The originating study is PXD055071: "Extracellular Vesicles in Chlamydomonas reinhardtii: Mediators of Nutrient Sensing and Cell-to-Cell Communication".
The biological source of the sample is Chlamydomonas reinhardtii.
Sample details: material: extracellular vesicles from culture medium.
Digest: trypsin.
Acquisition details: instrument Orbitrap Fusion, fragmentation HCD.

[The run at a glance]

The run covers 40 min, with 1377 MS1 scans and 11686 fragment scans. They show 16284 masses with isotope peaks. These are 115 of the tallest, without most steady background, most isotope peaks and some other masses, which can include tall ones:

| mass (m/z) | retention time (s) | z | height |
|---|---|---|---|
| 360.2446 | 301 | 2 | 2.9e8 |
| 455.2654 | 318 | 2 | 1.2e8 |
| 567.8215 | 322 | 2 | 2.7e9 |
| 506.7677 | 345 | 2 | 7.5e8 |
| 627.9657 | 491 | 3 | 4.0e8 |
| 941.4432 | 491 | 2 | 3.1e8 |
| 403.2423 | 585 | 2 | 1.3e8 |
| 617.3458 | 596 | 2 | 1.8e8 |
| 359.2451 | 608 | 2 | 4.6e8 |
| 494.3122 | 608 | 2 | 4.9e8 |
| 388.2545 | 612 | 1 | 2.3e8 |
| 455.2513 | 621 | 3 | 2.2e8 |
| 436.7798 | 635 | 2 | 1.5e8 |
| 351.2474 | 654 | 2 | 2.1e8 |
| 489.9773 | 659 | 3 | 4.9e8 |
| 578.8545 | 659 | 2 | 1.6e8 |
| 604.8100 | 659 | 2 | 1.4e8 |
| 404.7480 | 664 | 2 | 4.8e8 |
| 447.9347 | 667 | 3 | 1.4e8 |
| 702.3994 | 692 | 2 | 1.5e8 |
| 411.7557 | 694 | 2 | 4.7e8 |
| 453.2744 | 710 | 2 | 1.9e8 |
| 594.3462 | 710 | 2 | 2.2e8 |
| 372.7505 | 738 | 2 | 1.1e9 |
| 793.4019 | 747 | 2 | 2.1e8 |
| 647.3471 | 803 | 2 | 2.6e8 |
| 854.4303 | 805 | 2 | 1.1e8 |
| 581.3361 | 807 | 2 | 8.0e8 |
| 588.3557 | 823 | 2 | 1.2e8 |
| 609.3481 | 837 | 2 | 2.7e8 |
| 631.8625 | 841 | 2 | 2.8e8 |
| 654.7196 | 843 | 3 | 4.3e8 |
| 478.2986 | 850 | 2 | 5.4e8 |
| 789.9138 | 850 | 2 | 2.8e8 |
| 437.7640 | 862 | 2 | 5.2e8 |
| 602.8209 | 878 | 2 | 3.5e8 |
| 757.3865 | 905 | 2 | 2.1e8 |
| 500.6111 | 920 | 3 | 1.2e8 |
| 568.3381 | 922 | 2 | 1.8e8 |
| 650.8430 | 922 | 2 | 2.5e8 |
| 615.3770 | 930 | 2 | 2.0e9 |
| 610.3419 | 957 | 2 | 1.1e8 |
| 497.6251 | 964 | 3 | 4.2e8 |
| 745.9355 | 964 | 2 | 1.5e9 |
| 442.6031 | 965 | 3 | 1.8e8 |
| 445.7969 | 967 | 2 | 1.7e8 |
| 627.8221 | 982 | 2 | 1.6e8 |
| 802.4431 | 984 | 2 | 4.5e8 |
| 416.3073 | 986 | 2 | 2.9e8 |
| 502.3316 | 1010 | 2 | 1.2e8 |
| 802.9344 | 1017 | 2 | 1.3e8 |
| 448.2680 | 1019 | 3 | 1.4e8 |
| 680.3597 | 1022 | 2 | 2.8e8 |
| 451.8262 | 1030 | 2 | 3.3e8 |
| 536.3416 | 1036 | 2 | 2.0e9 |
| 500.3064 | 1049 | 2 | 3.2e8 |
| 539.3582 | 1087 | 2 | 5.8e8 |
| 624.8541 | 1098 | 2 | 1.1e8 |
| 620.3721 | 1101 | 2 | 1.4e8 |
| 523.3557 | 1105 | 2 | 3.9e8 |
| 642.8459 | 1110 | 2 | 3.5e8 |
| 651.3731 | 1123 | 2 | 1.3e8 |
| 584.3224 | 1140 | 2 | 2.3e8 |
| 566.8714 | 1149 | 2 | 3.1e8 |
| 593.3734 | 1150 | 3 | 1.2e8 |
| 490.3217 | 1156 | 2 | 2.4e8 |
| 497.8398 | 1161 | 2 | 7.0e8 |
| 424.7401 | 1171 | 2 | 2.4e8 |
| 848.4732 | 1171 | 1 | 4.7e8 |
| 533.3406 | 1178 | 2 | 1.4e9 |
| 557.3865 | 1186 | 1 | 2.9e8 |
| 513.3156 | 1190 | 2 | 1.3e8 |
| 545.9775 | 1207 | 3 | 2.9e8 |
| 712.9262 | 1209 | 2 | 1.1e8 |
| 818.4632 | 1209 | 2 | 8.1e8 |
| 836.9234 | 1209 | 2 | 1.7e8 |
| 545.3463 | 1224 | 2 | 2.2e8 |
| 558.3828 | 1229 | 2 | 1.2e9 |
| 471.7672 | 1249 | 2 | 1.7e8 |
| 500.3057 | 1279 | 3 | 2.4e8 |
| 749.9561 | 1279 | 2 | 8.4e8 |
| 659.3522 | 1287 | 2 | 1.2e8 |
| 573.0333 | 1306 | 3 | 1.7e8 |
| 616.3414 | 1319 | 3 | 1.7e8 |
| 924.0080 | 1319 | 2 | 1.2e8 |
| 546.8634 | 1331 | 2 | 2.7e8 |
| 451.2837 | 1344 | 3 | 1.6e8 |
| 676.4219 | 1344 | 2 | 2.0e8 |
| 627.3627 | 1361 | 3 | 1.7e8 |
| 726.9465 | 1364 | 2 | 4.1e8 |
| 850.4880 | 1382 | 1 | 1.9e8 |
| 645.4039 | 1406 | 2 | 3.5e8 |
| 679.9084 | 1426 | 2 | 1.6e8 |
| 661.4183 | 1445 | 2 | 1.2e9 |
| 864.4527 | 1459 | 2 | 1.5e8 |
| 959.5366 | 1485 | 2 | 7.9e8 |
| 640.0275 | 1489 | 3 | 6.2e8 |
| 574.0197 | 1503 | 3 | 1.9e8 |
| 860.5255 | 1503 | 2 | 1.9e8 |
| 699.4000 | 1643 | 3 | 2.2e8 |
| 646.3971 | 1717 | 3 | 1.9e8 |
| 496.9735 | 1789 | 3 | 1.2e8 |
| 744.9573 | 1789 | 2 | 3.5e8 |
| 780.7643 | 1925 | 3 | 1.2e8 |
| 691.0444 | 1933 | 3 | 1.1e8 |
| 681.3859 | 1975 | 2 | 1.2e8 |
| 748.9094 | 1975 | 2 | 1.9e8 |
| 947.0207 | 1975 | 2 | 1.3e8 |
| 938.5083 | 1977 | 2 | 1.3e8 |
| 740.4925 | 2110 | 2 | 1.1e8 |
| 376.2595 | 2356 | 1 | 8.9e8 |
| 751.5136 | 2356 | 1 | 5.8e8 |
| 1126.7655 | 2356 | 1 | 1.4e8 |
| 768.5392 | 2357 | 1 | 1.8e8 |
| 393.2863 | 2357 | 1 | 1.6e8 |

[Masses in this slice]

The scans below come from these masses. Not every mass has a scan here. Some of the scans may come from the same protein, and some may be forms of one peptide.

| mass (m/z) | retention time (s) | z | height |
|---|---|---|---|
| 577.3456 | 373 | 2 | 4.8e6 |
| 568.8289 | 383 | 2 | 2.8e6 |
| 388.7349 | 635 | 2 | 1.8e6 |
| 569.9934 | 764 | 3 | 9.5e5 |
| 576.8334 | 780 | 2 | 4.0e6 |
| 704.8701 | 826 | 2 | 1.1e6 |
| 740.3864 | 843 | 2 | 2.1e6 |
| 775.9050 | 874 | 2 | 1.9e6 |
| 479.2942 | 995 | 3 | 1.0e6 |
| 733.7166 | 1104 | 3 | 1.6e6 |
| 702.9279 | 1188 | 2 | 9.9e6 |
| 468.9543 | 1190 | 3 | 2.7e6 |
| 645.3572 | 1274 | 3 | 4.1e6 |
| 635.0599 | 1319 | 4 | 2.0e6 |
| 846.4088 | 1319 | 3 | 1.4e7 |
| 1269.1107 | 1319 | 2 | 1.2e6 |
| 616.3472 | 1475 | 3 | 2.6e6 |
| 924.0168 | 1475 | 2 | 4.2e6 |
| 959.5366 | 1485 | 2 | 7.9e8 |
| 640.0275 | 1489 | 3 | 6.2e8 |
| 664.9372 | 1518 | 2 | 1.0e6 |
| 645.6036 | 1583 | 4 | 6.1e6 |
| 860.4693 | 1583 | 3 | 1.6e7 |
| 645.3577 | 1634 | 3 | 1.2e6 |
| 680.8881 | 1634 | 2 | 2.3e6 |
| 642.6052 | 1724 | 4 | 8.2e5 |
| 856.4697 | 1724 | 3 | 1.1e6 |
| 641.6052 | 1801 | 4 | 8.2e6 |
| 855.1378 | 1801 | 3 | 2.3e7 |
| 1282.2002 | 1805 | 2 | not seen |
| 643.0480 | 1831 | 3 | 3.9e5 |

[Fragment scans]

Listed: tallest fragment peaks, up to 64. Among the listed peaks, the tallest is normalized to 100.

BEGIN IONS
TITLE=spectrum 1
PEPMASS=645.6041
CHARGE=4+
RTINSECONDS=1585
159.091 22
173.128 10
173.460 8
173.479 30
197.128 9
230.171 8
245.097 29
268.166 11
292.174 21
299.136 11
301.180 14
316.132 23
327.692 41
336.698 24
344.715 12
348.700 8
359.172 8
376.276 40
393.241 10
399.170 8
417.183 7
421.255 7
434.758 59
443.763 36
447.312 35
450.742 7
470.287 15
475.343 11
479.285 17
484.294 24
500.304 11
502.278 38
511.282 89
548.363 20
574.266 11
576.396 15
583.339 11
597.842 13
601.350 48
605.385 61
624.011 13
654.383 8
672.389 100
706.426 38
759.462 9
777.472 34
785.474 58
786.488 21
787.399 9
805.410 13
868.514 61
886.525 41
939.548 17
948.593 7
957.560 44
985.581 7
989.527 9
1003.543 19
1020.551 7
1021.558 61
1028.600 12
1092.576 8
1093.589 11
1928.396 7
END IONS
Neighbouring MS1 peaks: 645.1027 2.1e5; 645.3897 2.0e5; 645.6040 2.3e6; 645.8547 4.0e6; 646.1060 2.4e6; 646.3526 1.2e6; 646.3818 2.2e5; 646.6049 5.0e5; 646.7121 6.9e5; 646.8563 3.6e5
Putative IDs:
- (+229.16)-AAQTALTVGSTAWAPM(+15.99)ATGTAK(+229.16) [99%]
Source protein: Uncharacterized protein (CHLRE_09g392867v5, A0A2K3DCH9)
Assignments: 376.276 -> y1, 447.312 -> y2, 548.363 -> y3, 605.385 -> y4, 706.426 -> y5, 777.472 -> y6, 1021.558 -> y8, 511.282 -> y8^2, 1092.576 -> y9, 500.304 -> b3, 601.350 -> b4, 672.389 -> b5, 785.474 -> b6, 886.525 -> b7, 985.581 -> b8, 344.715 -> y5-H2O^2, 759.462 -> y6-H2O, 957.560 -> y8-CH4SO, 1003.543 -> y8-H2O, 479.285 -> y8-CH4SO^2, 502.278 -> y8-H2O^2, 1028.600 -> y9-CH4SO, 583.339 -> b4-H2O, 654.383 -> b5-H2O, 868.514 -> b7-H2O, 245.097 -> PM(+15.99) internal, 316.132 -> APM(+15.99) internal, 359.172 -> TAW internal, 417.183 -> PM(+15.99)AT internal, 159.091 -> imm W, 230.171 -> whole tag
Likely also present: (+229.16)-GLASC(+57.02)SLAGTTLTVK(+229.16), charge 3, m/z 646.38; its peaks: 475.343 -> y2, 576.396 -> y3, 805.410 -> b6, 948.593 -> y7, 989.527 -> b8

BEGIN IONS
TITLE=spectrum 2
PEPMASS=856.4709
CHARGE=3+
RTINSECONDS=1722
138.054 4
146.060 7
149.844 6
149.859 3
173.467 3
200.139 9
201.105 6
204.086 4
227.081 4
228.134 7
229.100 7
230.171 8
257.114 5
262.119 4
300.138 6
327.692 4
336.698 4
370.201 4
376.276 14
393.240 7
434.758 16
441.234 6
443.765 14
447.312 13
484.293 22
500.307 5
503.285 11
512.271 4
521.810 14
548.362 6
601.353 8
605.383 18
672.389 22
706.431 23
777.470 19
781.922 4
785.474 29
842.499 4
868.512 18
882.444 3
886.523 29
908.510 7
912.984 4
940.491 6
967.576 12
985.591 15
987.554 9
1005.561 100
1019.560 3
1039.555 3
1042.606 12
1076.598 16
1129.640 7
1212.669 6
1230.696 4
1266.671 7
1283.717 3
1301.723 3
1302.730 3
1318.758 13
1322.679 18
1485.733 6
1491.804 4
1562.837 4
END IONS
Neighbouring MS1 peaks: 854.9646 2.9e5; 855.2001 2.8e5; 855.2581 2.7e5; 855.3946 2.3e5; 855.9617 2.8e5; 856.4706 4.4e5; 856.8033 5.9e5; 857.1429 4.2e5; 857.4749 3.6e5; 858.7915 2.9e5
Against scan 1, the neutral mass is about 12.00 Da lighter. Recurring here: scan 1's b7, b8, y1, y2, y3, y4, y5 and y6.
Putative IDs:
- (+229.16)-AAQTALTVGSTAW(+3.99)APMATGTAK(+229.16) [90%]
Source protein: Uncharacterized protein (CHLRE_09g392867v5, A0A2K3DCH9)
Assignments: 376.276 -> y1, 447.312 -> y2, 548.362 -> y3, 605.383 -> y4, 706.431 -> y5, 777.470 -> y6, 908.510 -> y7, 1005.561 -> y8, 503.285 -> y8^2, 1076.598 -> y9, 1266.671 -> y10, 500.307 -> b3, 601.353 -> b4, 672.389 -> b5, 785.474 -> b6, 886.523 -> b7, 985.591 -> b8, 1042.606 -> b9, 1129.640 -> b10, 1230.696 -> b11, 1301.723 -> b12, 1491.804 -> b13, 1562.837 -> b14, 987.554 -> y8-H2O, 868.512 -> b7-H2O, 967.576 -> b8-H2O, 1283.717 -> b12-H2O, 201.105 -> PM-CO internal, 229.100 -> PM internal, 262.119 -> AW(+3.99) internal, 300.138 -> APM internal, 230.171 -> whole tag, 1302.730 -> b12 isotope

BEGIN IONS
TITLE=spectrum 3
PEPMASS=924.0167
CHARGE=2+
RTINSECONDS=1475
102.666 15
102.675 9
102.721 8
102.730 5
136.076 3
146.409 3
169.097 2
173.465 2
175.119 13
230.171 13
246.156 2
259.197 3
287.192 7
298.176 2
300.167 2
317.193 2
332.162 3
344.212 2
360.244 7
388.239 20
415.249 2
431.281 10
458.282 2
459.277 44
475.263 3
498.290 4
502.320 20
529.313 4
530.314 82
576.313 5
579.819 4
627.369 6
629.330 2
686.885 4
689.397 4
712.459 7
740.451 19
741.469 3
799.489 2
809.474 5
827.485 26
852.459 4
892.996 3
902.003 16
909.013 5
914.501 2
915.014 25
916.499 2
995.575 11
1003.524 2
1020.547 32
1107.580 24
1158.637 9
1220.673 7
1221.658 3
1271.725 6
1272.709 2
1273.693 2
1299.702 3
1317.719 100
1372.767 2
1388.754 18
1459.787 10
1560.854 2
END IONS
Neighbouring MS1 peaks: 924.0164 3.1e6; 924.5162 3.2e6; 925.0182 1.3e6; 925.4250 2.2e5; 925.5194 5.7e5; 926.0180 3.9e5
Putative IDs:
- (+229.16)-GTAAPISPAYLTSAAAR [99%]
Source protein: Uncharacterized protein (CHLRE_09g392867v5, A0A2K3DCH9)
Assignments: 175.119 -> y1, 246.156 -> y2, 317.193 -> y3, 475.263 -> y5, 576.313 -> y6, 689.397 -> y7, 852.459 -> y8, 1020.547 -> y10, 1107.580 -> y11, 1220.673 -> y12, 1317.719 -> y13, 1388.754 -> y14, 1560.854 -> y16, 287.192 -> b1, 388.239 -> b2, 459.277 -> b3, 530.314 -> b4, 627.369 -> b5, 740.451 -> b6, 827.485 -> b7, 995.575 -> b9, 1158.637 -> b10, 1271.725 -> b11, 1372.767 -> b12, 300.167 -> y3-NH3, 1003.524 -> y10-NH3, 1299.702 -> y13-H2O, 809.474 -> b7-H2O, 259.197 -> a1, 360.244 -> a2, 431.281 -> a3, 502.320 -> a4, 712.459 -> a6, 799.489 -> a7, 915.014 -> prec-H2O^2, 169.097 -> AP internal, 298.176 -> PIS internal, 332.162 -> PAY internal, 629.330 -> PISPAY internal, 136.076 -> imm Y, 230.171 -> whole tag

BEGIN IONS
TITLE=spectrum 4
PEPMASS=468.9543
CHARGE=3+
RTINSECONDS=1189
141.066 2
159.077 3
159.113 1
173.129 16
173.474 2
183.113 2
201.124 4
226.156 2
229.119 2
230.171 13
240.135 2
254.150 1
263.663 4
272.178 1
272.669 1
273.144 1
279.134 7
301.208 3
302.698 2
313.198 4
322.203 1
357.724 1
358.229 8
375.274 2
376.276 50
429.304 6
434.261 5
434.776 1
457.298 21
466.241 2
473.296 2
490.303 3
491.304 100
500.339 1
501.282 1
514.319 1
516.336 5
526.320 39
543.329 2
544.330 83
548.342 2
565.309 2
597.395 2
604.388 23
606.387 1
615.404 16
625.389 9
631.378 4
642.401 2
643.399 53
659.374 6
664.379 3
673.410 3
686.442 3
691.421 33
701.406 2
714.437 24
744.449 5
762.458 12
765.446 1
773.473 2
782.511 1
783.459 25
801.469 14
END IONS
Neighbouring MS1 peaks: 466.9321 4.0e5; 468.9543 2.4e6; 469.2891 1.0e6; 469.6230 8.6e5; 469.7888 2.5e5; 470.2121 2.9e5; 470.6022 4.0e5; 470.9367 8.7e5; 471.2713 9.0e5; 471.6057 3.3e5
Putative IDs:
- (+229.16)-AGVSVASLDK(+229.16) [99%]
Source protein: Uncharacterized protein (CHLRE_09g392867v5, A0A2K3DCH9)
Assignments: 376.276 -> y1, 491.304 -> y2, 604.388 -> y3, 302.698 -> y3^2, 691.421 -> y4, 762.458 -> y5, 301.208 -> b1, 358.229 -> b2, 457.298 -> b3, 544.330 -> b4, 643.399 -> b5, 714.437 -> b6, 801.469 -> b7, 473.296 -> y2-H2O, 673.410 -> y4-H2O, 744.449 -> y5-H2O, 526.320 -> b4-H2O, 625.389 -> b5-H2O, 783.459 -> b7-H2O, 429.304 -> a3, 516.336 -> a4, 615.404 -> a5, 686.442 -> a6, 773.473 -> a7, 141.066 -> AS-H2O internal, 159.077 -> AS internal, 173.129 -> SL-CO internal, 183.113 -> SL-H2O internal, 201.124 -> SL internal, 229.119 -> LD internal, 230.171 -> whole tag

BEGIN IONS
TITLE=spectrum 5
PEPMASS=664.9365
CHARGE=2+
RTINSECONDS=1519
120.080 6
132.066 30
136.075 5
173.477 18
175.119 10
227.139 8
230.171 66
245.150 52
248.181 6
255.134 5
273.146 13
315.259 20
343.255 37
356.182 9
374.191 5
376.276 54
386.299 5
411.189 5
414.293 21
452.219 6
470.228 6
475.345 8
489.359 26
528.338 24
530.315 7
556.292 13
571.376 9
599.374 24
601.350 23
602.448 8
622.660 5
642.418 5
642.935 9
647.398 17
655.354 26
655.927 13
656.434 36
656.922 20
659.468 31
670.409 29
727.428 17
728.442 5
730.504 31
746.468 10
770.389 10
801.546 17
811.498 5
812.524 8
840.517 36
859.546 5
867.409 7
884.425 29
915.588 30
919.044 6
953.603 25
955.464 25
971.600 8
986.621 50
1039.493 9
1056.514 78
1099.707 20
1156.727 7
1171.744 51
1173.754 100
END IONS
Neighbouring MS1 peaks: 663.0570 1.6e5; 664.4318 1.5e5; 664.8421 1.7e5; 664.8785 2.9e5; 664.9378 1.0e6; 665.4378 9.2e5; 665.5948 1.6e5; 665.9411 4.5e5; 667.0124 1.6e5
Putative IDs:
- (+229.16)-LANAAGLIK(+229.16) [99%]
Source protein: Uncharacterized protein (CHLRE_09g392867v5, A0A2K3DCH9)
Assignments: 376.276 -> y1, 489.359 -> y2, 602.448 -> y3, 659.468 -> y4, 730.504 -> y5, 801.546 -> y6, 915.588 -> y7, 986.621 -> y8, 343.255 -> b1, 414.293 -> b2, 528.338 -> b3, 599.374 -> b4, 670.409 -> b5, 727.428 -> b6, 840.517 -> b7, 953.603 -> b8, 315.259 -> a1, 386.299 -> a2, 571.376 -> a4, 642.418 -> a5, 812.524 -> a7, 655.927 -> prec-H2O^2, 656.434 -> prec-NH3^2, 230.171 -> whole tag

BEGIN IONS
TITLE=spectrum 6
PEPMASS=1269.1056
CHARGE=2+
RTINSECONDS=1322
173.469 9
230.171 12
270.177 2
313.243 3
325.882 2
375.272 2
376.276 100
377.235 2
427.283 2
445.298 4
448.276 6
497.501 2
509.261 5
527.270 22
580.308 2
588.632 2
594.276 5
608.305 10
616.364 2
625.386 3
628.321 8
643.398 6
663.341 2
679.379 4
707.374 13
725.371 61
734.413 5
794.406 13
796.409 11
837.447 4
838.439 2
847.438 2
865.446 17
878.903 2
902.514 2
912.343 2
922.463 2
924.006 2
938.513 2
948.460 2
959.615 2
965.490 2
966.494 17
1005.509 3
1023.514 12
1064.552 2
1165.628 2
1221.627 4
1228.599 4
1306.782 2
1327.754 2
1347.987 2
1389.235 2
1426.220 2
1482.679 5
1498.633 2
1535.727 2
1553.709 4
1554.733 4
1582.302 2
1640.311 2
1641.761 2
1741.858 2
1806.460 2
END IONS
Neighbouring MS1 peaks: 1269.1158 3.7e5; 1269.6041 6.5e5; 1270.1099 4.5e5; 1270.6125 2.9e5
Putative IDs:
- (+229.16)-FAC(+57.02)VSATGPTC(+57.02)TASTAPTC(+47.98)K(+229.16) [90%]
Source protein: Uncharacterized protein (CHLRE_09g392867v5, A0A2K3DCH9)
Assignments: 376.276 -> y1, 527.270 -> y2, 628.321 -> y3, 725.371 -> y4, 796.409 -> y5, 377.235 -> b1, 448.276 -> b2, 608.305 -> b3, 707.374 -> b4, 794.406 -> b5, 865.446 -> b6, 966.494 -> b7, 1023.514 -> b8, 1221.627 -> b10, 1482.679 -> b12, 509.261 -> y2-H2O, 847.438 -> b6-H2O, 1005.509 -> b8-H2O, 1535.727 -> b13-H2O, 580.308 -> a3, 679.379 -> a4, 837.447 -> a6, 230.171 -> whole tag

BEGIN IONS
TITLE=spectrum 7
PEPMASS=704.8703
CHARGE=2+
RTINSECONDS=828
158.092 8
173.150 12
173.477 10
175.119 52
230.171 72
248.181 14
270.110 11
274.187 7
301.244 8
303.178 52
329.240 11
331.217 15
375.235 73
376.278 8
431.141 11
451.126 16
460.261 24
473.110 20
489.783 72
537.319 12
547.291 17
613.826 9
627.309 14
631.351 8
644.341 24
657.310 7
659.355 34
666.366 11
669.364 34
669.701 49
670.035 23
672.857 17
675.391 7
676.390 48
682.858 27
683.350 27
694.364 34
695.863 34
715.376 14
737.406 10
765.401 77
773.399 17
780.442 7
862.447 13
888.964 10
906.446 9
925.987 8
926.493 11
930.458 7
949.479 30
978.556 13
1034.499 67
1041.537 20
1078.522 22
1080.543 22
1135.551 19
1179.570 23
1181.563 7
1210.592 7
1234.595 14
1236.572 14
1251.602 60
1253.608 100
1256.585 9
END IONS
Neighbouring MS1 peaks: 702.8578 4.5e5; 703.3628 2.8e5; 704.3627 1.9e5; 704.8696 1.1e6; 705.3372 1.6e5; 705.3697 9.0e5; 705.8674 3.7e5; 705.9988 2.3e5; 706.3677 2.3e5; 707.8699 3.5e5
Putative IDs:
- (+229.16)-TESFAPGDTVR [99%]
Source protein: Uncharacterized protein (CHLRE_09g392867v5, A0A2K3DCH9)
Assignments: 175.119 -> y1, 274.187 -> y2, 375.235 -> y3, 644.341 -> y6, 715.376 -> y7, 949.479 -> y9, 1078.522 -> y10, 331.217 -> b1, 460.261 -> b2, 547.291 -> b3, 694.364 -> b4, 765.401 -> b5, 862.447 -> b6, 1034.499 -> b8, 1135.551 -> b9, 1234.595 -> b10, 158.092 -> y1-NH3, 627.309 -> y6-NH3, 666.366 -> a4, 737.406 -> a5, 695.863 -> prec-H2O^2, 270.110 -> PGD internal, 230.171 -> whole tag

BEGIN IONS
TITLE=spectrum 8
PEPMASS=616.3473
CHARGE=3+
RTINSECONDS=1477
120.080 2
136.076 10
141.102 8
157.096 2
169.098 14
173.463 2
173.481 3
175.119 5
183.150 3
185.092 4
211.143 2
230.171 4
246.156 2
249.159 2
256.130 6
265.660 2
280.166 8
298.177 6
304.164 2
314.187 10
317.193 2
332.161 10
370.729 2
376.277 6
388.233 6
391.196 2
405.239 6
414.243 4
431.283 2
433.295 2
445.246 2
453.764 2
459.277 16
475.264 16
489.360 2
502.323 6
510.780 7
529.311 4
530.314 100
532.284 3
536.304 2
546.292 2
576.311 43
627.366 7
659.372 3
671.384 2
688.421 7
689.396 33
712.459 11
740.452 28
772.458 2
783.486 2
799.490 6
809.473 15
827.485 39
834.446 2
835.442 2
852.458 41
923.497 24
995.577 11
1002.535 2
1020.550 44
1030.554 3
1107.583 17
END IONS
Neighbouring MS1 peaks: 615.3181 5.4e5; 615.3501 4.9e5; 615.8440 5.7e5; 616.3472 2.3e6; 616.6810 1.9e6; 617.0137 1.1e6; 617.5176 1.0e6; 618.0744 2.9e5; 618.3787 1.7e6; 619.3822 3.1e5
Same neutral mass as scan 3, in a different charge state and at about the same time. Shared peaks include that scan's y2, y3, y5, y6, y7, y8, y10 and y11.
Putative IDs:
- (+229.16)-GTAAPISPAYLTSAAAR [99%]
Source protein: Uncharacterized protein (CHLRE_09g392867v5, A0A2K3DCH9)
Assignments: 175.119 -> y1, 246.156 -> y2, 317.193 -> y3, 475.264 -> y5, 576.311 -> y6, 689.396 -> y7, 852.458 -> y8, 923.497 -> y9, 1020.550 -> y10, 510.780 -> y10^2, 1107.583 -> y11, 459.277 -> b3, 530.314 -> b4, 627.366 -> b5, 740.452 -> b6, 827.485 -> b7, 995.577 -> b9, 671.384 -> y7-H2O, 834.446 -> y8-H2O, 1002.535 -> y10-H2O, 809.473 -> b7-H2O, 431.283 -> a3, 502.323 -> a4, 712.459 -> a6, 799.490 -> a7, 141.102 -> AP-CO internal, 157.096 -> SP-CO internal, 169.098 -> AP internal, 183.150 -> PI-CO internal, 185.092 -> SP internal, 211.143 -> PI internal, 256.130 -> SPA internal, 280.166 -> PIS-H2O internal, 298.177 -> PIS internal, 332.161 -> PAY internal, 445.246 -> PAYL internal, 546.292 -> PAYLT internal, 136.076 -> imm Y, 230.171 -> whole tag

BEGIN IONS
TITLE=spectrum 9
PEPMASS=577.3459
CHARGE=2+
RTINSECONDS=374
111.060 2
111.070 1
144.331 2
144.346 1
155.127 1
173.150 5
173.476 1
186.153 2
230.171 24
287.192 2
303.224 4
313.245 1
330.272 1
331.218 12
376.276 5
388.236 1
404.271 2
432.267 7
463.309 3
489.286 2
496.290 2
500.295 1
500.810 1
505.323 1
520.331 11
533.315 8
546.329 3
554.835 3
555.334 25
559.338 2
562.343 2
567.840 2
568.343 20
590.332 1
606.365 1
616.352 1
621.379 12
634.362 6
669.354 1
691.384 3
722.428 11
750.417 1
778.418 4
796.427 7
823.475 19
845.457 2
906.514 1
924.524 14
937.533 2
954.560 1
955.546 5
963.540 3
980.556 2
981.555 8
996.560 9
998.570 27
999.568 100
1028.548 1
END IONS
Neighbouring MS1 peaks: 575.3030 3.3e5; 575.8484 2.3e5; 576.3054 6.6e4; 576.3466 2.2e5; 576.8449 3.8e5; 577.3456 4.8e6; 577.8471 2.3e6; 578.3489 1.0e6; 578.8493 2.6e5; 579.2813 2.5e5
Putative IDs:
- (+229.16)-TTTTGSK(+229.16) [99%]
Source protein: Uncharacterized protein (CHLRE_09g392867v5, A0A2K3DCH9)
Assignments: 376.276 -> y1, 463.309 -> y2, 520.331 -> y3, 621.379 -> y4, 722.428 -> y5, 823.475 -> y6, 331.218 -> b1, 432.267 -> b2, 533.315 -> b3, 634.362 -> b4, 691.384 -> b5, 778.418 -> b6, 616.352 -> b4-H2O, 303.224 -> a1, 404.271 -> a2, 505.323 -> a3, 606.365 -> a4, 750.417 -> a6, 568.343 -> prec-H2O^2, 230.171 -> whole tag

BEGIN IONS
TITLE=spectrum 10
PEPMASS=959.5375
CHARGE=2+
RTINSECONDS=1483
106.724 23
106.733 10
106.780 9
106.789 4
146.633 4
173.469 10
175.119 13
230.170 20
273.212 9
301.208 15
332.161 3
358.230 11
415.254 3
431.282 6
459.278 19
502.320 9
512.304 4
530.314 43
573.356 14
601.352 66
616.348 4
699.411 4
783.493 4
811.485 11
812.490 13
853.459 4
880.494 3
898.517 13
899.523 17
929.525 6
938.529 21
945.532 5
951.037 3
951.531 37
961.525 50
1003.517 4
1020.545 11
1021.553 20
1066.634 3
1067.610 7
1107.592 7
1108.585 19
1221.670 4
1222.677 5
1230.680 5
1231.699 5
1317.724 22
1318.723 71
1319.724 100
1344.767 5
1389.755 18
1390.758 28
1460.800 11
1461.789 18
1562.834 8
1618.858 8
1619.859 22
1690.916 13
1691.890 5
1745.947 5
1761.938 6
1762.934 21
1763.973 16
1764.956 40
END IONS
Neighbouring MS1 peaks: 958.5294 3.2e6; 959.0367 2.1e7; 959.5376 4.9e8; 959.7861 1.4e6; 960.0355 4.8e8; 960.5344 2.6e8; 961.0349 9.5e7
Relative to scan 8, this peptide measures about 71.04 Da heavier. Shared peaks include scan 8's y1 and y10. Moved by the same mass: that scan's b3 to 530.314 (b4 here), b4 to 601.352 (b5 here), b6 to 811.485 (b7 here), b7 to 898.517 (b8 here).
Putative IDs:
- (+229.16)-AGTAAPISPAYLTSAAAR [90%]
Source protein: Uncharacterized protein (CHLRE_09g392867v5, A0A2K3DCH9)
Assignments: 175.119 -> y1, 1020.545 -> y10, 1317.724 -> y13, 301.208 -> b1, 358.230 -> b2, 459.278 -> b3, 530.314 -> b4, 601.352 -> b5, 811.485 -> b7, 898.517 -> b8, 1003.517 -> y10-NH3, 512.304 -> b4-H2O, 273.212 -> a1, 431.282 -> a3, 502.320 -> a4, 573.356 -> a5, 783.493 -> a7, 332.161 -> PAY internal, 230.170 -> whole tag

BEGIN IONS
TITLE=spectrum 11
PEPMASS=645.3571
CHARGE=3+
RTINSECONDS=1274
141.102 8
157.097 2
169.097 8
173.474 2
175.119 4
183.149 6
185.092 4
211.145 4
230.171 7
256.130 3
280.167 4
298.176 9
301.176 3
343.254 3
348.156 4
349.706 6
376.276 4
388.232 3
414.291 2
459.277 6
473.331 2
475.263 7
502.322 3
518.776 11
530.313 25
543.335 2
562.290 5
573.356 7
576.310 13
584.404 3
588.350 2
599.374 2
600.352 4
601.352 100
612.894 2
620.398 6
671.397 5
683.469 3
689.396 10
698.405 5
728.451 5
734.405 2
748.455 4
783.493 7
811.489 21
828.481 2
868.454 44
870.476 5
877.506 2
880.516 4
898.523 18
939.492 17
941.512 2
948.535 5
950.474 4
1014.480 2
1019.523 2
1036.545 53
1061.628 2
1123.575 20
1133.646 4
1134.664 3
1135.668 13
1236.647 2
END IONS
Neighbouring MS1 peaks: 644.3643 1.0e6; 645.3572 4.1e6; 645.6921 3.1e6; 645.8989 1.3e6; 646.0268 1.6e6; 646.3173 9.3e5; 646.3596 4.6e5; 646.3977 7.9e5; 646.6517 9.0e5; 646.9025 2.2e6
Putative IDs: no peptide assigned

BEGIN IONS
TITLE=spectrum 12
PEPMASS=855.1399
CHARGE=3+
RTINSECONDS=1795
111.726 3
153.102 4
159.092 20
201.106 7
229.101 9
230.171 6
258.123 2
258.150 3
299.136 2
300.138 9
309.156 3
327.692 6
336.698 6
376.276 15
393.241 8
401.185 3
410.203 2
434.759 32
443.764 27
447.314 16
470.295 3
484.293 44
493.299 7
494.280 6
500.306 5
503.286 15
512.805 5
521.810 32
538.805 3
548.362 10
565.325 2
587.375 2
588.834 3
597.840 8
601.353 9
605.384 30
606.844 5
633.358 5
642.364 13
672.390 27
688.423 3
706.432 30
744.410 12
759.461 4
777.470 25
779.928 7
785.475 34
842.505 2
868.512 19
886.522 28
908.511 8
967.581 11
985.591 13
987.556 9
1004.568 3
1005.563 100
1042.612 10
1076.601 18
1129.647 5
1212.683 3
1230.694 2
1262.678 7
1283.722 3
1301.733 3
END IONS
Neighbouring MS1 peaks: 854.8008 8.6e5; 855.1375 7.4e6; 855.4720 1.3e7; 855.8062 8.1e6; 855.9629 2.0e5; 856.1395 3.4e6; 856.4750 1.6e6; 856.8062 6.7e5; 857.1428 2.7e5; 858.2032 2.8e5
Compared with scan 2, the neutral mass is about 3.99 Da lighter. Recurring here: scan 2's y3, y4, y5, y6, y7, y8, y8^2 and y9. Moved by the same mass: scan 2's y10 to 1262.678.
Putative IDs:
- (+229.16)-AAQTALTVGSTAWAPMATGTAK(+229.16) [99%]
Source protein: Uncharacterized protein (CHLRE_09g392867v5, A0A2K3DCH9)
Assignments: 376.276 -> y1, 447.314 -> y2, 548.362 -> y3, 605.384 -> y4, 706.432 -> y5, 777.470 -> y6, 908.511 -> y7, 1005.563 -> y8, 503.286 -> y8^2, 1076.601 -> y9, 538.805 -> y9^2, 1262.678 -> y10, 500.306 -> b3, 601.353 -> b4, 672.390 -> b5, 785.475 -> b6, 886.522 -> b7, 985.591 -> b8, 1042.612 -> b9, 1129.647 -> b10, 1230.694 -> b11, 1301.733 -> b12, 587.375 -> y4-H2O, 688.423 -> y5-H2O, 759.461 -> y6-H2O, 987.556 -> y8-H2O, 494.280 -> y8-H2O^2, 868.512 -> b7-H2O, 967.581 -> b8-H2O, 1212.683 -> b11-H2O, 1283.722 -> b12-H2O, 201.106 -> PM-CO internal, 229.101 -> PM internal, 258.123 -> AW internal, 300.138 -> APM internal, 401.185 -> PMAT internal, 159.092 -> imm W, 230.171 -> whole tag

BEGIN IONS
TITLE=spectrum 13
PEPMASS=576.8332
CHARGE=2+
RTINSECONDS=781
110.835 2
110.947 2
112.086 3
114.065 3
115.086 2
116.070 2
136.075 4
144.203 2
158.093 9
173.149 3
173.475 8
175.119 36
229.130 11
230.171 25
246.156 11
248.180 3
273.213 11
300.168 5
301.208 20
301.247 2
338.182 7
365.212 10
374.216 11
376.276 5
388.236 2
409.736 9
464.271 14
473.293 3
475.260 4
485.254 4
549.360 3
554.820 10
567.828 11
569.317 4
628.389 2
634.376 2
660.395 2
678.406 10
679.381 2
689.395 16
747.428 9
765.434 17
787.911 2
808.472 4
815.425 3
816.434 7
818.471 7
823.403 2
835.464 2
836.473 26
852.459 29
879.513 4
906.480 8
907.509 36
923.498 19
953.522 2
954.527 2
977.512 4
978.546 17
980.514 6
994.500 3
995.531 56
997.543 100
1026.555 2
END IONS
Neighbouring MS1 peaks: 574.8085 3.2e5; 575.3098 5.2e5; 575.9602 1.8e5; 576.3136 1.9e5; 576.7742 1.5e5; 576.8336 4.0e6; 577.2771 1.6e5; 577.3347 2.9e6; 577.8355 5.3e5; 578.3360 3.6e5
Compared with scan 3, the neutral mass is about 694.37 Da lighter. Shared peaks include that scan's y1, y2, y5, y7 and y8. Moved by the same mass: scan 3's b9 to 301.208 (b1 here), b10 to 464.271 (b2 here), b12 to 678.406 (b4 here).
Putative IDs:
- (+229.16)-AYLTSAAAR [99%]
Source protein: Uncharacterized protein (CHLRE_09g392867v5, A0A2K3DCH9)
Assignments: 175.119 -> y1, 246.156 -> y2, 475.260 -> y5, 689.395 -> y7, 852.459 -> y8, 301.208 -> b1, 464.271 -> b2, 678.406 -> b4, 765.434 -> b5, 836.473 -> b6, 907.509 -> b7, 978.546 -> b8, 158.093 -> y1-NH3, 229.130 -> y2-NH3, 300.168 -> y3-NH3, 660.395 -> b4-H2O, 747.428 -> b5-H2O, 273.213 -> a1, 549.360 -> a3, 808.472 -> a6, 879.513 -> a7, 567.828 -> prec-H2O^2, 112.086 -> imm R-NH3, 136.075 -> imm Y, 230.171 -> whole tag

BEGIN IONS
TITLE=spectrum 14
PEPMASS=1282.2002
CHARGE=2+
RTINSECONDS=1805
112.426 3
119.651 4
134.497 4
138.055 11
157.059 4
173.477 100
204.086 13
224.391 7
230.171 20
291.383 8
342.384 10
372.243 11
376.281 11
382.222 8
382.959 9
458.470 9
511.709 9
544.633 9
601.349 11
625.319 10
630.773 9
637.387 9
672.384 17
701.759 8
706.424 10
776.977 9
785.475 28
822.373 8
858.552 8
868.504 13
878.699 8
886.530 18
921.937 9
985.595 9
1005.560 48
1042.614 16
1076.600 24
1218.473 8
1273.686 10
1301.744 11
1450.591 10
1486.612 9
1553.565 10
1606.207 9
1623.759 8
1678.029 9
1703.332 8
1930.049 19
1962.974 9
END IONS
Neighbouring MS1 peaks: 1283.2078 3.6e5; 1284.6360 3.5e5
Same neutral mass as scan 12, at another charge and at about the same time. Shared peaks include that scan's b7, b8, b9, b12, y1, y5, y8 and y9.
Putative IDs:
- (+229.16)-AAQTALTVGSTAWAPMATGTAK(+229.16) [99%]
Source protein: Uncharacterized protein (CHLRE_09g392867v5, A0A2K3DCH9)
Assignments: 376.281 -> y1, 706.424 -> y5, 1005.560 -> y8, 1076.600 -> y9, 372.243 -> b2, 601.349 -> b4, 672.384 -> b5, 785.475 -> b6, 886.530 -> b7, 985.595 -> b8, 1042.614 -> b9, 1301.744 -> b12, 868.504 -> b7-H2O, 1273.686 -> prec-NH3^2, 230.171 -> whole tag

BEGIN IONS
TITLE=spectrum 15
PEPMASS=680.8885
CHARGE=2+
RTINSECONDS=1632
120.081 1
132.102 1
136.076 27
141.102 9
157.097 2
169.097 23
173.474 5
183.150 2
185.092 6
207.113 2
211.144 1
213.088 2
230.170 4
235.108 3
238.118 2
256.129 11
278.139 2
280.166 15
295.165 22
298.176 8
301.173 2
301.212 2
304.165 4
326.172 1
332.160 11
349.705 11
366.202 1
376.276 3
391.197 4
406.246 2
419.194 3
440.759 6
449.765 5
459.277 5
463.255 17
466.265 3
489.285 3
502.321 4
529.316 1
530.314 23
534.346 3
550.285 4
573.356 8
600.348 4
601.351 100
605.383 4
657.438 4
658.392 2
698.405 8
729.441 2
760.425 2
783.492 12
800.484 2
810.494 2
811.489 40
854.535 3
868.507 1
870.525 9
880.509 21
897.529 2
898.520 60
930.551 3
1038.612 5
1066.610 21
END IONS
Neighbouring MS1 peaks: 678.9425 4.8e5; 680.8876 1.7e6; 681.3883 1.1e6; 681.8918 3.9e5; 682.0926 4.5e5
Relative to scan 10, this peptide measures about 557.30 Da lighter. Shared peaks include that scan's b3, b4, b5, b7 and b8. Shifted by that mass: scan 10's y10 to 463.255 (y4 here), y13 to 760.425 (y7 here).
Putative IDs:
- (+229.16)-AGTAAPISPAYL [99%]
Source protein: Uncharacterized protein (CHLRE_09g392867v5, A0A2K3DCH9)
Assignments: 132.102 -> y1, 295.165 -> y2, 366.202 -> y3, 463.255 -> y4, 550.285 -> y5, 760.425 -> y7, 459.277 -> b3, 530.314 -> b4, 601.351 -> b5, 698.405 -> b6, 811.489 -> b7, 898.520 -> b8, 1066.610 -> b10, 880.509 -> b8-H2O, 502.321 -> a4, 573.356 -> a5, 783.492 -> a7, 870.525 -> a8, 1038.612 -> a10, 141.102 -> AP-CO internal, 157.097 -> SP-CO internal, 169.097 -> AP internal, 183.150 -> PI-CO internal, 185.092 -> SP internal, 207.113 -> AY-CO internal, 211.144 -> PI internal, 235.108 -> AY internal, 238.118 -> SPA-H2O internal, 256.129 -> SPA internal, 280.166 -> PIS-H2O internal, 298.176 -> PIS internal, 332.160 -> PAY internal, 419.194 -> SPAY internal, 466.265 -> PISPA internal, 136.076 -> imm Y, 230.170 -> whole tag

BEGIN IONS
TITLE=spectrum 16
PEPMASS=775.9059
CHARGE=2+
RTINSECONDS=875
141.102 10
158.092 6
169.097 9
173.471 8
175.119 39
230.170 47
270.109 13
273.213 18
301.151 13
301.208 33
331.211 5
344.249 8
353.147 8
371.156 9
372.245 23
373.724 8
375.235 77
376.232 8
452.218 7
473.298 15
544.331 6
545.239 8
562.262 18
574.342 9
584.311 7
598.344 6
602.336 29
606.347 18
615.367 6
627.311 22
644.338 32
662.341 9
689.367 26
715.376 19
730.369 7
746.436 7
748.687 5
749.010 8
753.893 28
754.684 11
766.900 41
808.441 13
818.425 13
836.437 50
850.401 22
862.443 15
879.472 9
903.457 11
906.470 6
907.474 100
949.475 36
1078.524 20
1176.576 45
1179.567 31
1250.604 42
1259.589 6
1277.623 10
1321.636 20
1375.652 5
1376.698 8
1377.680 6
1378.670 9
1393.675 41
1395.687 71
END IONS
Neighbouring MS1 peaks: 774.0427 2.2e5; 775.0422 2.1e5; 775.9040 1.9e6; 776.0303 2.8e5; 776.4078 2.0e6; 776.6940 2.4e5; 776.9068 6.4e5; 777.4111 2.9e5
Compared with scan 7, the neutral mass is about 142.07 Da heavier. Recurring here: that scan's y1, y3, y6, y7, y9 and y10. Moved by the same mass: that scan's b1 to 473.298 (b3 here), b2 to 602.336 (b4 here), b3 to 689.367 (b5 here), b4 to 836.437 (b6 here), b5 to 907.474 (b7 here).
Putative IDs:
- (+229.16)-AATESFAPGDTVR [99%]
Source protein: Uncharacterized protein (CHLRE_09g392867v5, A0A2K3DCH9)
Assignments: 175.119 -> y1, 375.235 -> y3, 644.338 -> y6, 715.376 -> y7, 862.443 -> y8, 949.475 -> y9, 1078.524 -> y10, 1179.567 -> y11, 1250.604 -> y12, 301.208 -> b1, 372.245 -> b2, 473.298 -> b3, 602.336 -> b4, 689.367 -> b5, 836.437 -> b6, 907.474 -> b7, 1176.576 -> b10, 1277.623 -> b11, 1376.698 -> b12, 158.092 -> y1-NH3, 627.311 -> y6-NH3, 818.425 -> b6-H2O, 273.213 -> a1, 344.249 -> a2, 574.342 -> a4, 808.441 -> a6, 766.900 -> prec-H2O^2, 141.102 -> AP-CO internal, 169.097 -> AP internal, 270.109 -> PGD internal, 371.156 -> PGDT internal, 230.170 -> whole tag

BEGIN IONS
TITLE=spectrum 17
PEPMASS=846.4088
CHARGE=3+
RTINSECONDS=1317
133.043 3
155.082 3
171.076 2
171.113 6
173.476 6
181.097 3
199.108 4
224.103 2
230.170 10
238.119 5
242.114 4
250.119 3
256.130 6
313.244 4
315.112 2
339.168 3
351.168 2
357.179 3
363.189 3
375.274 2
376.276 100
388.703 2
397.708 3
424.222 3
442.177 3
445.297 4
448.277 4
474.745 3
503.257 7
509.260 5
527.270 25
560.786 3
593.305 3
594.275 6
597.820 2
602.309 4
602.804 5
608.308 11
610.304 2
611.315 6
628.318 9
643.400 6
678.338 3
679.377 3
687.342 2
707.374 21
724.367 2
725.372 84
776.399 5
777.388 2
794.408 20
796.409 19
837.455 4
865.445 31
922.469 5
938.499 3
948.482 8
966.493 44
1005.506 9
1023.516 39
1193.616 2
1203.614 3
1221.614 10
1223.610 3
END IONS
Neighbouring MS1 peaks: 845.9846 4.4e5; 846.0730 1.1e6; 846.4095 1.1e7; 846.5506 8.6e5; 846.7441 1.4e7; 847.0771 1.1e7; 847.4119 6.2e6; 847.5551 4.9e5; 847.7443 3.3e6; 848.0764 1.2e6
The same neutral mass as scan 6, at another charge and at about the same time. Shared peaks include that scan's b7, b8, b10, y1, y2, y3, y4 and y5.
Putative IDs:
- (+229.16)-FAC(+57.02)VSATGPTC(+57.02)TASTAPTC(+47.98)K(+229.16) [90%]
Source protein: Uncharacterized protein (CHLRE_09g392867v5, A0A2K3DCH9)
Assignments: 376.276 -> y1, 527.270 -> y2, 628.318 -> y3, 725.372 -> y4, 363.189 -> y4^2, 796.409 -> y5, 448.277 -> b2, 608.308 -> b3, 707.374 -> b4, 794.408 -> b5, 865.445 -> b6, 966.493 -> b7, 1023.516 -> b8, 1221.614 -> b10, 509.260 -> y2-H2O, 610.304 -> y3-H2O, 776.399 -> b5-H2O, 948.482 -> b7-H2O, 1005.506 -> b8-H2O, 1203.614 -> b10-H2O, 679.377 -> a4, 837.455 -> a6, 938.499 -> a7, 1193.616 -> a10, 155.082 -> GP internal, 171.113 -> PT-CO internal, 181.097 -> PT-H2O internal, 199.108 -> PT internal, 238.119 -> TGP-H2O internal, 256.130 -> TGP internal, 357.179 -> TGPT internal, 133.043 -> imm C(cam), 230.170 -> whole tag

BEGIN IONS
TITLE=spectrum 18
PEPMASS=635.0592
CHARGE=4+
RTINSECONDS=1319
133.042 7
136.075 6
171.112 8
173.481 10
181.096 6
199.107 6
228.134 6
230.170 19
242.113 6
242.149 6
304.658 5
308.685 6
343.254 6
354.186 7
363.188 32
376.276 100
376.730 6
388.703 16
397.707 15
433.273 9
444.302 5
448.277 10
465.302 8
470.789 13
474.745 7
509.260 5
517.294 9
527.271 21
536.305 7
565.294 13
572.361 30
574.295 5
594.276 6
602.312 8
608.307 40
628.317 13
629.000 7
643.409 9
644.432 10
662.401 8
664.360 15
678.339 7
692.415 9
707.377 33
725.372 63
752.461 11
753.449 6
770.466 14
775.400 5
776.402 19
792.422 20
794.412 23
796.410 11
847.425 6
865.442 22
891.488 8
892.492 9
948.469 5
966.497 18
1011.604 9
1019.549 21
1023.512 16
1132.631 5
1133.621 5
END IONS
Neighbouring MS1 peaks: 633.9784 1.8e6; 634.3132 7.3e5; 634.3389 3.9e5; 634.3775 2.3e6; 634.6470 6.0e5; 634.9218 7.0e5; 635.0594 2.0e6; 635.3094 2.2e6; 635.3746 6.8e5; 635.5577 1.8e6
The same neutral mass as scan 17, at another charge and at about the same time. Recurring here: that scan's b7, b8, y1, y2, y3, y4, y4^2 and y5.
Putative IDs:
- (+229.16)-FAC(+57.02)VSATGPTC(+57.02)TASTAPTC(+47.98)K(+229.16) [90%]
Source protein: Uncharacterized protein (CHLRE_09g392867v5, A0A2K3DCH9)
Assignments: 376.276 -> y1, 527.271 -> y2, 628.317 -> y3, 725.372 -> y4, 363.188 -> y4^2, 796.410 -> y5, 448.277 -> b2, 608.307 -> b3, 707.377 -> b4, 794.412 -> b5, 865.442 -> b6, 966.497 -> b7, 1023.512 -> b8, 509.260 -> y2-H2O, 354.186 -> y4-H2O^2, 776.402 -> b5-H2O, 847.425 -> b6-H2O, 171.112 -> PT-CO internal, 181.096 -> PT-H2O internal, 199.107 -> PT internal, 133.042 -> imm C(cam), 230.170 -> whole tag

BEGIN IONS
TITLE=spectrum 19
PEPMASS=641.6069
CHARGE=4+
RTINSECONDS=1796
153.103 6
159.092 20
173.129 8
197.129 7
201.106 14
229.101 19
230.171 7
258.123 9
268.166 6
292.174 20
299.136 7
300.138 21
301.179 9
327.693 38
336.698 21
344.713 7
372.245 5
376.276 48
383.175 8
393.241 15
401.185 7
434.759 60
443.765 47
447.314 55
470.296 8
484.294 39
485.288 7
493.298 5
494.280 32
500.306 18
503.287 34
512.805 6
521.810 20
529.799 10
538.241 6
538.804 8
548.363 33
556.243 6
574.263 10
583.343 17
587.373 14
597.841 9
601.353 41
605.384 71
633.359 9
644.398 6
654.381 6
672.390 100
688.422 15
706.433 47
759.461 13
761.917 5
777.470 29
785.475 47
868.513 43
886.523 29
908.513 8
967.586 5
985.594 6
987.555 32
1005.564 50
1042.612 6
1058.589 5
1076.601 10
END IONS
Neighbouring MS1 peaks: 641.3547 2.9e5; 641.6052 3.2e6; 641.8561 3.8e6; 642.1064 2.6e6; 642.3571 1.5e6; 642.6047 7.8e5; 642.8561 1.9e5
Same neutral mass as scan 12, at another charge and at about the same time. Recurring here: that scan's y4, y5, y6, y7, y8, y8^2, y9 and y9^2.
Putative IDs:
- (+229.16)-AAQTALTVGSTAWAPMATGTAK(+229.16) [99%]
Source protein: Uncharacterized protein (CHLRE_09g392867v5, A0A2K3DCH9)
Assignments: 376.276 -> y1, 447.314 -> y2, 548.363 -> y3, 605.384 -> y4, 706.433 -> y5, 777.470 -> y6, 908.513 -> y7, 1005.564 -> y8, 503.287 -> y8^2, 1076.601 -> y9, 538.804 -> y9^2, 372.245 -> b2, 500.306 -> b3, 601.353 -> b4, 672.390 -> b5, 785.475 -> b6, 886.523 -> b7, 985.594 -> b8, 1042.612 -> b9, 587.373 -> y4-H2O, 688.422 -> y5-H2O, 344.713 -> y5-H2O^2, 759.461 -> y6-H2O, 987.555 -> y8-H2O, 494.280 -> y8-H2O^2, 1058.589 -> y9-H2O, 529.799 -> y9-H2O^2, 583.343 -> b4-H2O, 654.381 -> b5-H2O, 868.513 -> b7-H2O, 967.586 -> b8-H2O, 644.398 -> a5, 201.106 -> PM-CO internal, 229.101 -> PM internal, 258.123 -> AW internal, 300.138 -> APM internal, 401.185 -> PMAT internal, 159.092 -> imm W, 230.171 -> whole tag

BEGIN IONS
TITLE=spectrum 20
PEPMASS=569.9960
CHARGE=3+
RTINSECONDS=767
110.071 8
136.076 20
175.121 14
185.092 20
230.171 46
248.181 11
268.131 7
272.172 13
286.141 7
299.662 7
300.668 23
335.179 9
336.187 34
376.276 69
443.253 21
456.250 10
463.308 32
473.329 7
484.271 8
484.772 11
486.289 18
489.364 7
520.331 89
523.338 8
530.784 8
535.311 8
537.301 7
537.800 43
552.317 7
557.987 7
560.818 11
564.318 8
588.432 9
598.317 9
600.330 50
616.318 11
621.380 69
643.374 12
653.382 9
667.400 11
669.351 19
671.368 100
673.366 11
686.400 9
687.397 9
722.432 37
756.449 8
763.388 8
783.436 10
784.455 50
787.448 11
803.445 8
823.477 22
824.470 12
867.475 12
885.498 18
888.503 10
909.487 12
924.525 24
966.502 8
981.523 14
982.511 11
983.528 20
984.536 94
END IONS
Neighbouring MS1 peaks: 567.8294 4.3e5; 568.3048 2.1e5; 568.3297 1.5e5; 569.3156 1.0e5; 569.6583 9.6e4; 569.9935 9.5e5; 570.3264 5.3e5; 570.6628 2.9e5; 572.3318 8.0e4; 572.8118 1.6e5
Against scan 9, this peptide measures about 554.29 Da heavier. The peaks in common include that scan's y1, y2, y3, y4, y5 and y6. Shifted by that mass: that scan's b1 to 885.498 (b7 here).
Putative IDs:
- (+229.16)-GAQNALTTTTGSK(+229.16) [99%]
Source protein: Uncharacterized protein (CHLRE_09g392867v5, A0A2K3DCH9)
Assignments: 376.276 -> y1, 463.308 -> y2, 520.331 -> y3, 621.380 -> y4, 722.432 -> y5, 823.477 -> y6, 924.525 -> y7, 486.289 -> b3, 600.330 -> b4, 671.368 -> b5, 784.455 -> b6, 885.498 -> b7, 643.374 -> a5, 564.318 -> prec-NH3^3, 230.171 -> whole tag

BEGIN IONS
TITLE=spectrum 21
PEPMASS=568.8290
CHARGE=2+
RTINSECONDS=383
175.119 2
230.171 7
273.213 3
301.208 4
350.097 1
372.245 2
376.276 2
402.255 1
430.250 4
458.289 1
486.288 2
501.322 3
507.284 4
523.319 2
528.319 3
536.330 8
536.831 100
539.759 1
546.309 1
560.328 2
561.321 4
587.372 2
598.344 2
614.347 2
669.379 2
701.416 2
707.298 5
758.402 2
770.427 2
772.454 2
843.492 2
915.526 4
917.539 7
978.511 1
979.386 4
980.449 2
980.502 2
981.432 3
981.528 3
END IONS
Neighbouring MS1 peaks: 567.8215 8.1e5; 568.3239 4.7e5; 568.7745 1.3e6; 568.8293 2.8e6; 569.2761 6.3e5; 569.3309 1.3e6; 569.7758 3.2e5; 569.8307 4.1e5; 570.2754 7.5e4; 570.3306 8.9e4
Putative IDs:
- (+229.16)-AANGAM(+15.99)K(+229.16) [90%]
Source protein: Uncharacterized protein (CHLRE_09g392867v5, A0A2K3DCH9)
Assignments: 376.276 -> y1, 301.208 -> b1, 372.245 -> b2, 486.288 -> b3, 614.347 -> b5, 587.372 -> y4-CH4SO, 701.416 -> y5-CH4SO, 772.454 -> y6-CH4SO, 273.213 -> a1, 458.289 -> a3, 536.831 -> prec-CH4SO^2, 230.171 -> whole tag

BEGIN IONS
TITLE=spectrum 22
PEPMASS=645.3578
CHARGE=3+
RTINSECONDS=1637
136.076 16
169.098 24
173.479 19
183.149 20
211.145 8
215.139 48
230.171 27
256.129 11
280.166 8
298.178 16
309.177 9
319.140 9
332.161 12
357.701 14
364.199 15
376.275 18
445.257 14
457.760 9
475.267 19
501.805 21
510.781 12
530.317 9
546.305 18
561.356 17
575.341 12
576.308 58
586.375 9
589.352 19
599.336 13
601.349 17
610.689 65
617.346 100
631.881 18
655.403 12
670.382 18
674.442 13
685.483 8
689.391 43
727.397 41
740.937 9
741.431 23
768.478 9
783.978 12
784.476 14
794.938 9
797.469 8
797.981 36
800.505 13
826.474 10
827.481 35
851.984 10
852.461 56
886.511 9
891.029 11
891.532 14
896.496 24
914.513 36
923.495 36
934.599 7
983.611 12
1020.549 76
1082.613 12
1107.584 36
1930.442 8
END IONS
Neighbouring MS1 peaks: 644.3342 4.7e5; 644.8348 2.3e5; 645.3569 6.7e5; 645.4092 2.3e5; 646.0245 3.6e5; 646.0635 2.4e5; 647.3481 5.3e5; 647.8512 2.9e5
Putative IDs: no reliable match

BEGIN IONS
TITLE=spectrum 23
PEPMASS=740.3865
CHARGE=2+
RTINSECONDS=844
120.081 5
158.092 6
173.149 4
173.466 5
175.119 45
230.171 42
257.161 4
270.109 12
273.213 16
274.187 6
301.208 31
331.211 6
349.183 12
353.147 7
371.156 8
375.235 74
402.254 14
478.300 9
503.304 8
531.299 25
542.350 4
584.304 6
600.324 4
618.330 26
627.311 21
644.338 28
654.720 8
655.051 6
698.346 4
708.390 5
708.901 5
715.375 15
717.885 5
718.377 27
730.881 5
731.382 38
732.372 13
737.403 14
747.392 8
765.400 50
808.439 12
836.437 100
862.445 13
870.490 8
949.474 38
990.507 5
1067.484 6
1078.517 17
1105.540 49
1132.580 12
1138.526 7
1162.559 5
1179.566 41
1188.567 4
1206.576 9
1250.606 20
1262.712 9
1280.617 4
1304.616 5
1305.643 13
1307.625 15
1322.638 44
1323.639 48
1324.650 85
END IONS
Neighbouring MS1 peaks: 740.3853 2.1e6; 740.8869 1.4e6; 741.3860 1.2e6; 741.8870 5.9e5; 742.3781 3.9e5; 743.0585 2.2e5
Relative to scan 7, this peptide measures about 71.03 Da heavier. The peaks in common include scan 7's y1, y2, y3, y6, y7, y9 and y10. Moved by the same mass: scan 7's b1 to 402.254 (b2 here), b2 to 531.299 (b3 here), b3 to 618.330 (b4 here), b4 to 765.400 (b5 here), b5 to 836.437 (b6 here).
Putative IDs:
- (+229.16)-ATESFAPGDTVR [99%]
Source protein: Uncharacterized protein (CHLRE_09g392867v5, A0A2K3DCH9)
Assignments: 175.119 -> y1, 274.187 -> y2, 375.235 -> y3, 644.338 -> y6, 715.375 -> y7, 862.445 -> y8, 949.474 -> y9, 1078.517 -> y10, 1179.566 -> y11, 301.208 -> b1, 402.254 -> b2, 531.299 -> b3, 618.330 -> b4, 765.400 -> b5, 836.437 -> b6, 990.507 -> b8, 1105.540 -> b9, 1206.576 -> b10, 1305.643 -> b11, 158.092 -> y1-NH3, 257.161 -> y2-NH3, 627.311 -> y6-NH3, 698.346 -> y7-NH3, 349.183 -> y7-H2O^2, 600.324 -> b4-H2O, 747.392 -> b5-H2O, 1188.567 -> b10-H2O, 273.213 -> a1, 503.304 -> a3, 737.403 -> a5, 808.439 -> a6, 731.382 -> prec-H2O^2, 270.109 -> PGD internal, 371.156 -> PGDT internal, 120.081 -> imm F, 230.171 -> whole tag

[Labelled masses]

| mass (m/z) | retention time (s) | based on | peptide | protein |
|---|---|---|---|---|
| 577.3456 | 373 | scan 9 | (+229.16)-TTTTGSK(+229.16) | Uncharacterized protein (A0A2K3DCH9) |
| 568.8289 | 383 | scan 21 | (+229.16)-AANGAM(+15.99)K(+229.16) | Uncharacterized protein (A0A2K3DCH9) |
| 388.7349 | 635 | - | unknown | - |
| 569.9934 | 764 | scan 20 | (+229.16)-GAQNALTTTTGSK(+229.16) | Uncharacterized protein (A0A2K3DCH9) |
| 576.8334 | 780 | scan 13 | (+229.16)-AYLTSAAAR | Uncharacterized protein (A0A2K3DCH9) |
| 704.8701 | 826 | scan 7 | (+229.16)-TESFAPGDTVR | Uncharacterized protein (A0A2K3DCH9) |
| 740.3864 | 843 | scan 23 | (+229.16)-ATESFAPGDTVR | Uncharacterized protein (A0A2K3DCH9) |
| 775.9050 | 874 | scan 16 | (+229.16)-AATESFAPGDTVR | Uncharacterized protein (A0A2K3DCH9) |
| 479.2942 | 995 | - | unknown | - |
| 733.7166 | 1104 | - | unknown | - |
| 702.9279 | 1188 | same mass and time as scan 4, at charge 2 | (+229.16)-AGVSVASLDK(+229.16) | Uncharacterized protein (A0A2K3DCH9) |
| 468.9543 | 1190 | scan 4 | (+229.16)-AGVSVASLDK(+229.16) | Uncharacterized protein (A0A2K3DCH9) |
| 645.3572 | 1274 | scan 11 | unknown | - |
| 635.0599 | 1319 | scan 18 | (+229.16)-FAC(+57.02)VSATGPTC(+57.02)TASTAPTC(+47.98)K(+229.16) | Uncharacterized protein (A0A2K3DCH9) |
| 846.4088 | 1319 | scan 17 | (+229.16)-FAC(+57.02)VSATGPTC(+57.02)TASTAPTC(+47.98)K(+229.16) | Uncharacterized protein (A0A2K3DCH9) |
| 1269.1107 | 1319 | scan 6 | (+229.16)-FAC(+57.02)VSATGPTC(+57.02)TASTAPTC(+47.98)K(+229.16) | Uncharacterized protein (A0A2K3DCH9) |
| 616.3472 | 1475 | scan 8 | (+229.16)-GTAAPISPAYLTSAAAR | Uncharacterized protein (A0A2K3DCH9) |
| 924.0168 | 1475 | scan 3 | (+229.16)-GTAAPISPAYLTSAAAR | Uncharacterized protein (A0A2K3DCH9) |
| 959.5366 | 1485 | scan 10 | (+229.16)-AGTAAPISPAYLTSAAAR | Uncharacterized protein (A0A2K3DCH9) |
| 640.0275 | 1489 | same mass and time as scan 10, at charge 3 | (+229.16)-AGTAAPISPAYLTSAAAR | Uncharacterized protein (A0A2K3DCH9) |
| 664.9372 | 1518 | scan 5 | (+229.16)-LANAAGLIK(+229.16) | Uncharacterized protein (A0A2K3DCH9) |
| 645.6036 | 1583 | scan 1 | (+229.16)-AAQTALTVGSTAWAPM(+15.99)ATGTAK(+229.16) | Uncharacterized protein (A0A2K3DCH9) |
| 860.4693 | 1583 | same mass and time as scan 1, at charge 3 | (+229.16)-AAQTALTVGSTAWAPM(+15.99)ATGTAK(+229.16) | Uncharacterized protein (A0A2K3DCH9) |
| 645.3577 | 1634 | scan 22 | unknown | - |
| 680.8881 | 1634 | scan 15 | (+229.16)-AGTAAPISPAYL | Uncharacterized protein (A0A2K3DCH9) |
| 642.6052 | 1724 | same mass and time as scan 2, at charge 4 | (+229.16)-AAQTALTVGSTAW(+3.99)APMATGTAK(+229.16) | Uncharacterized protein (A0A2K3DCH9) |
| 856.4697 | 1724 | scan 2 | (+229.16)-AAQTALTVGSTAW(+3.99)APMATGTAK(+229.16) | Uncharacterized protein (A0A2K3DCH9) |
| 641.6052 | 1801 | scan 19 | (+229.16)-AAQTALTVGSTAWAPMATGTAK(+229.16) | Uncharacterized protein (A0A2K3DCH9) |
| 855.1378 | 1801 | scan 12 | (+229.16)-AAQTALTVGSTAWAPMATGTAK(+229.16) | Uncharacterized protein (A0A2K3DCH9) |
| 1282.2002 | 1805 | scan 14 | (+229.16)-AAQTALTVGSTAWAPMATGTAK(+229.16) | Uncharacterized protein (A0A2K3DCH9) |
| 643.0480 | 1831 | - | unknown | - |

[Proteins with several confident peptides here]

- Scans 1, 2, 3, 4, 5, 6, 7, 8, 9, 10, 12, 13, 14, 15, 16, 17, 18, 19, 20, 21 and 23: 14 peptides of Uncharacterized protein (CHLRE_09g392867v5, A0A2K3DCH9). These scans cover residues 1355-1372, 1433-1445, 1502-1511, 1626-1632, 1664-1676, 1765-1786, 1869-1877 and 2090-2109 of its 4389 residues.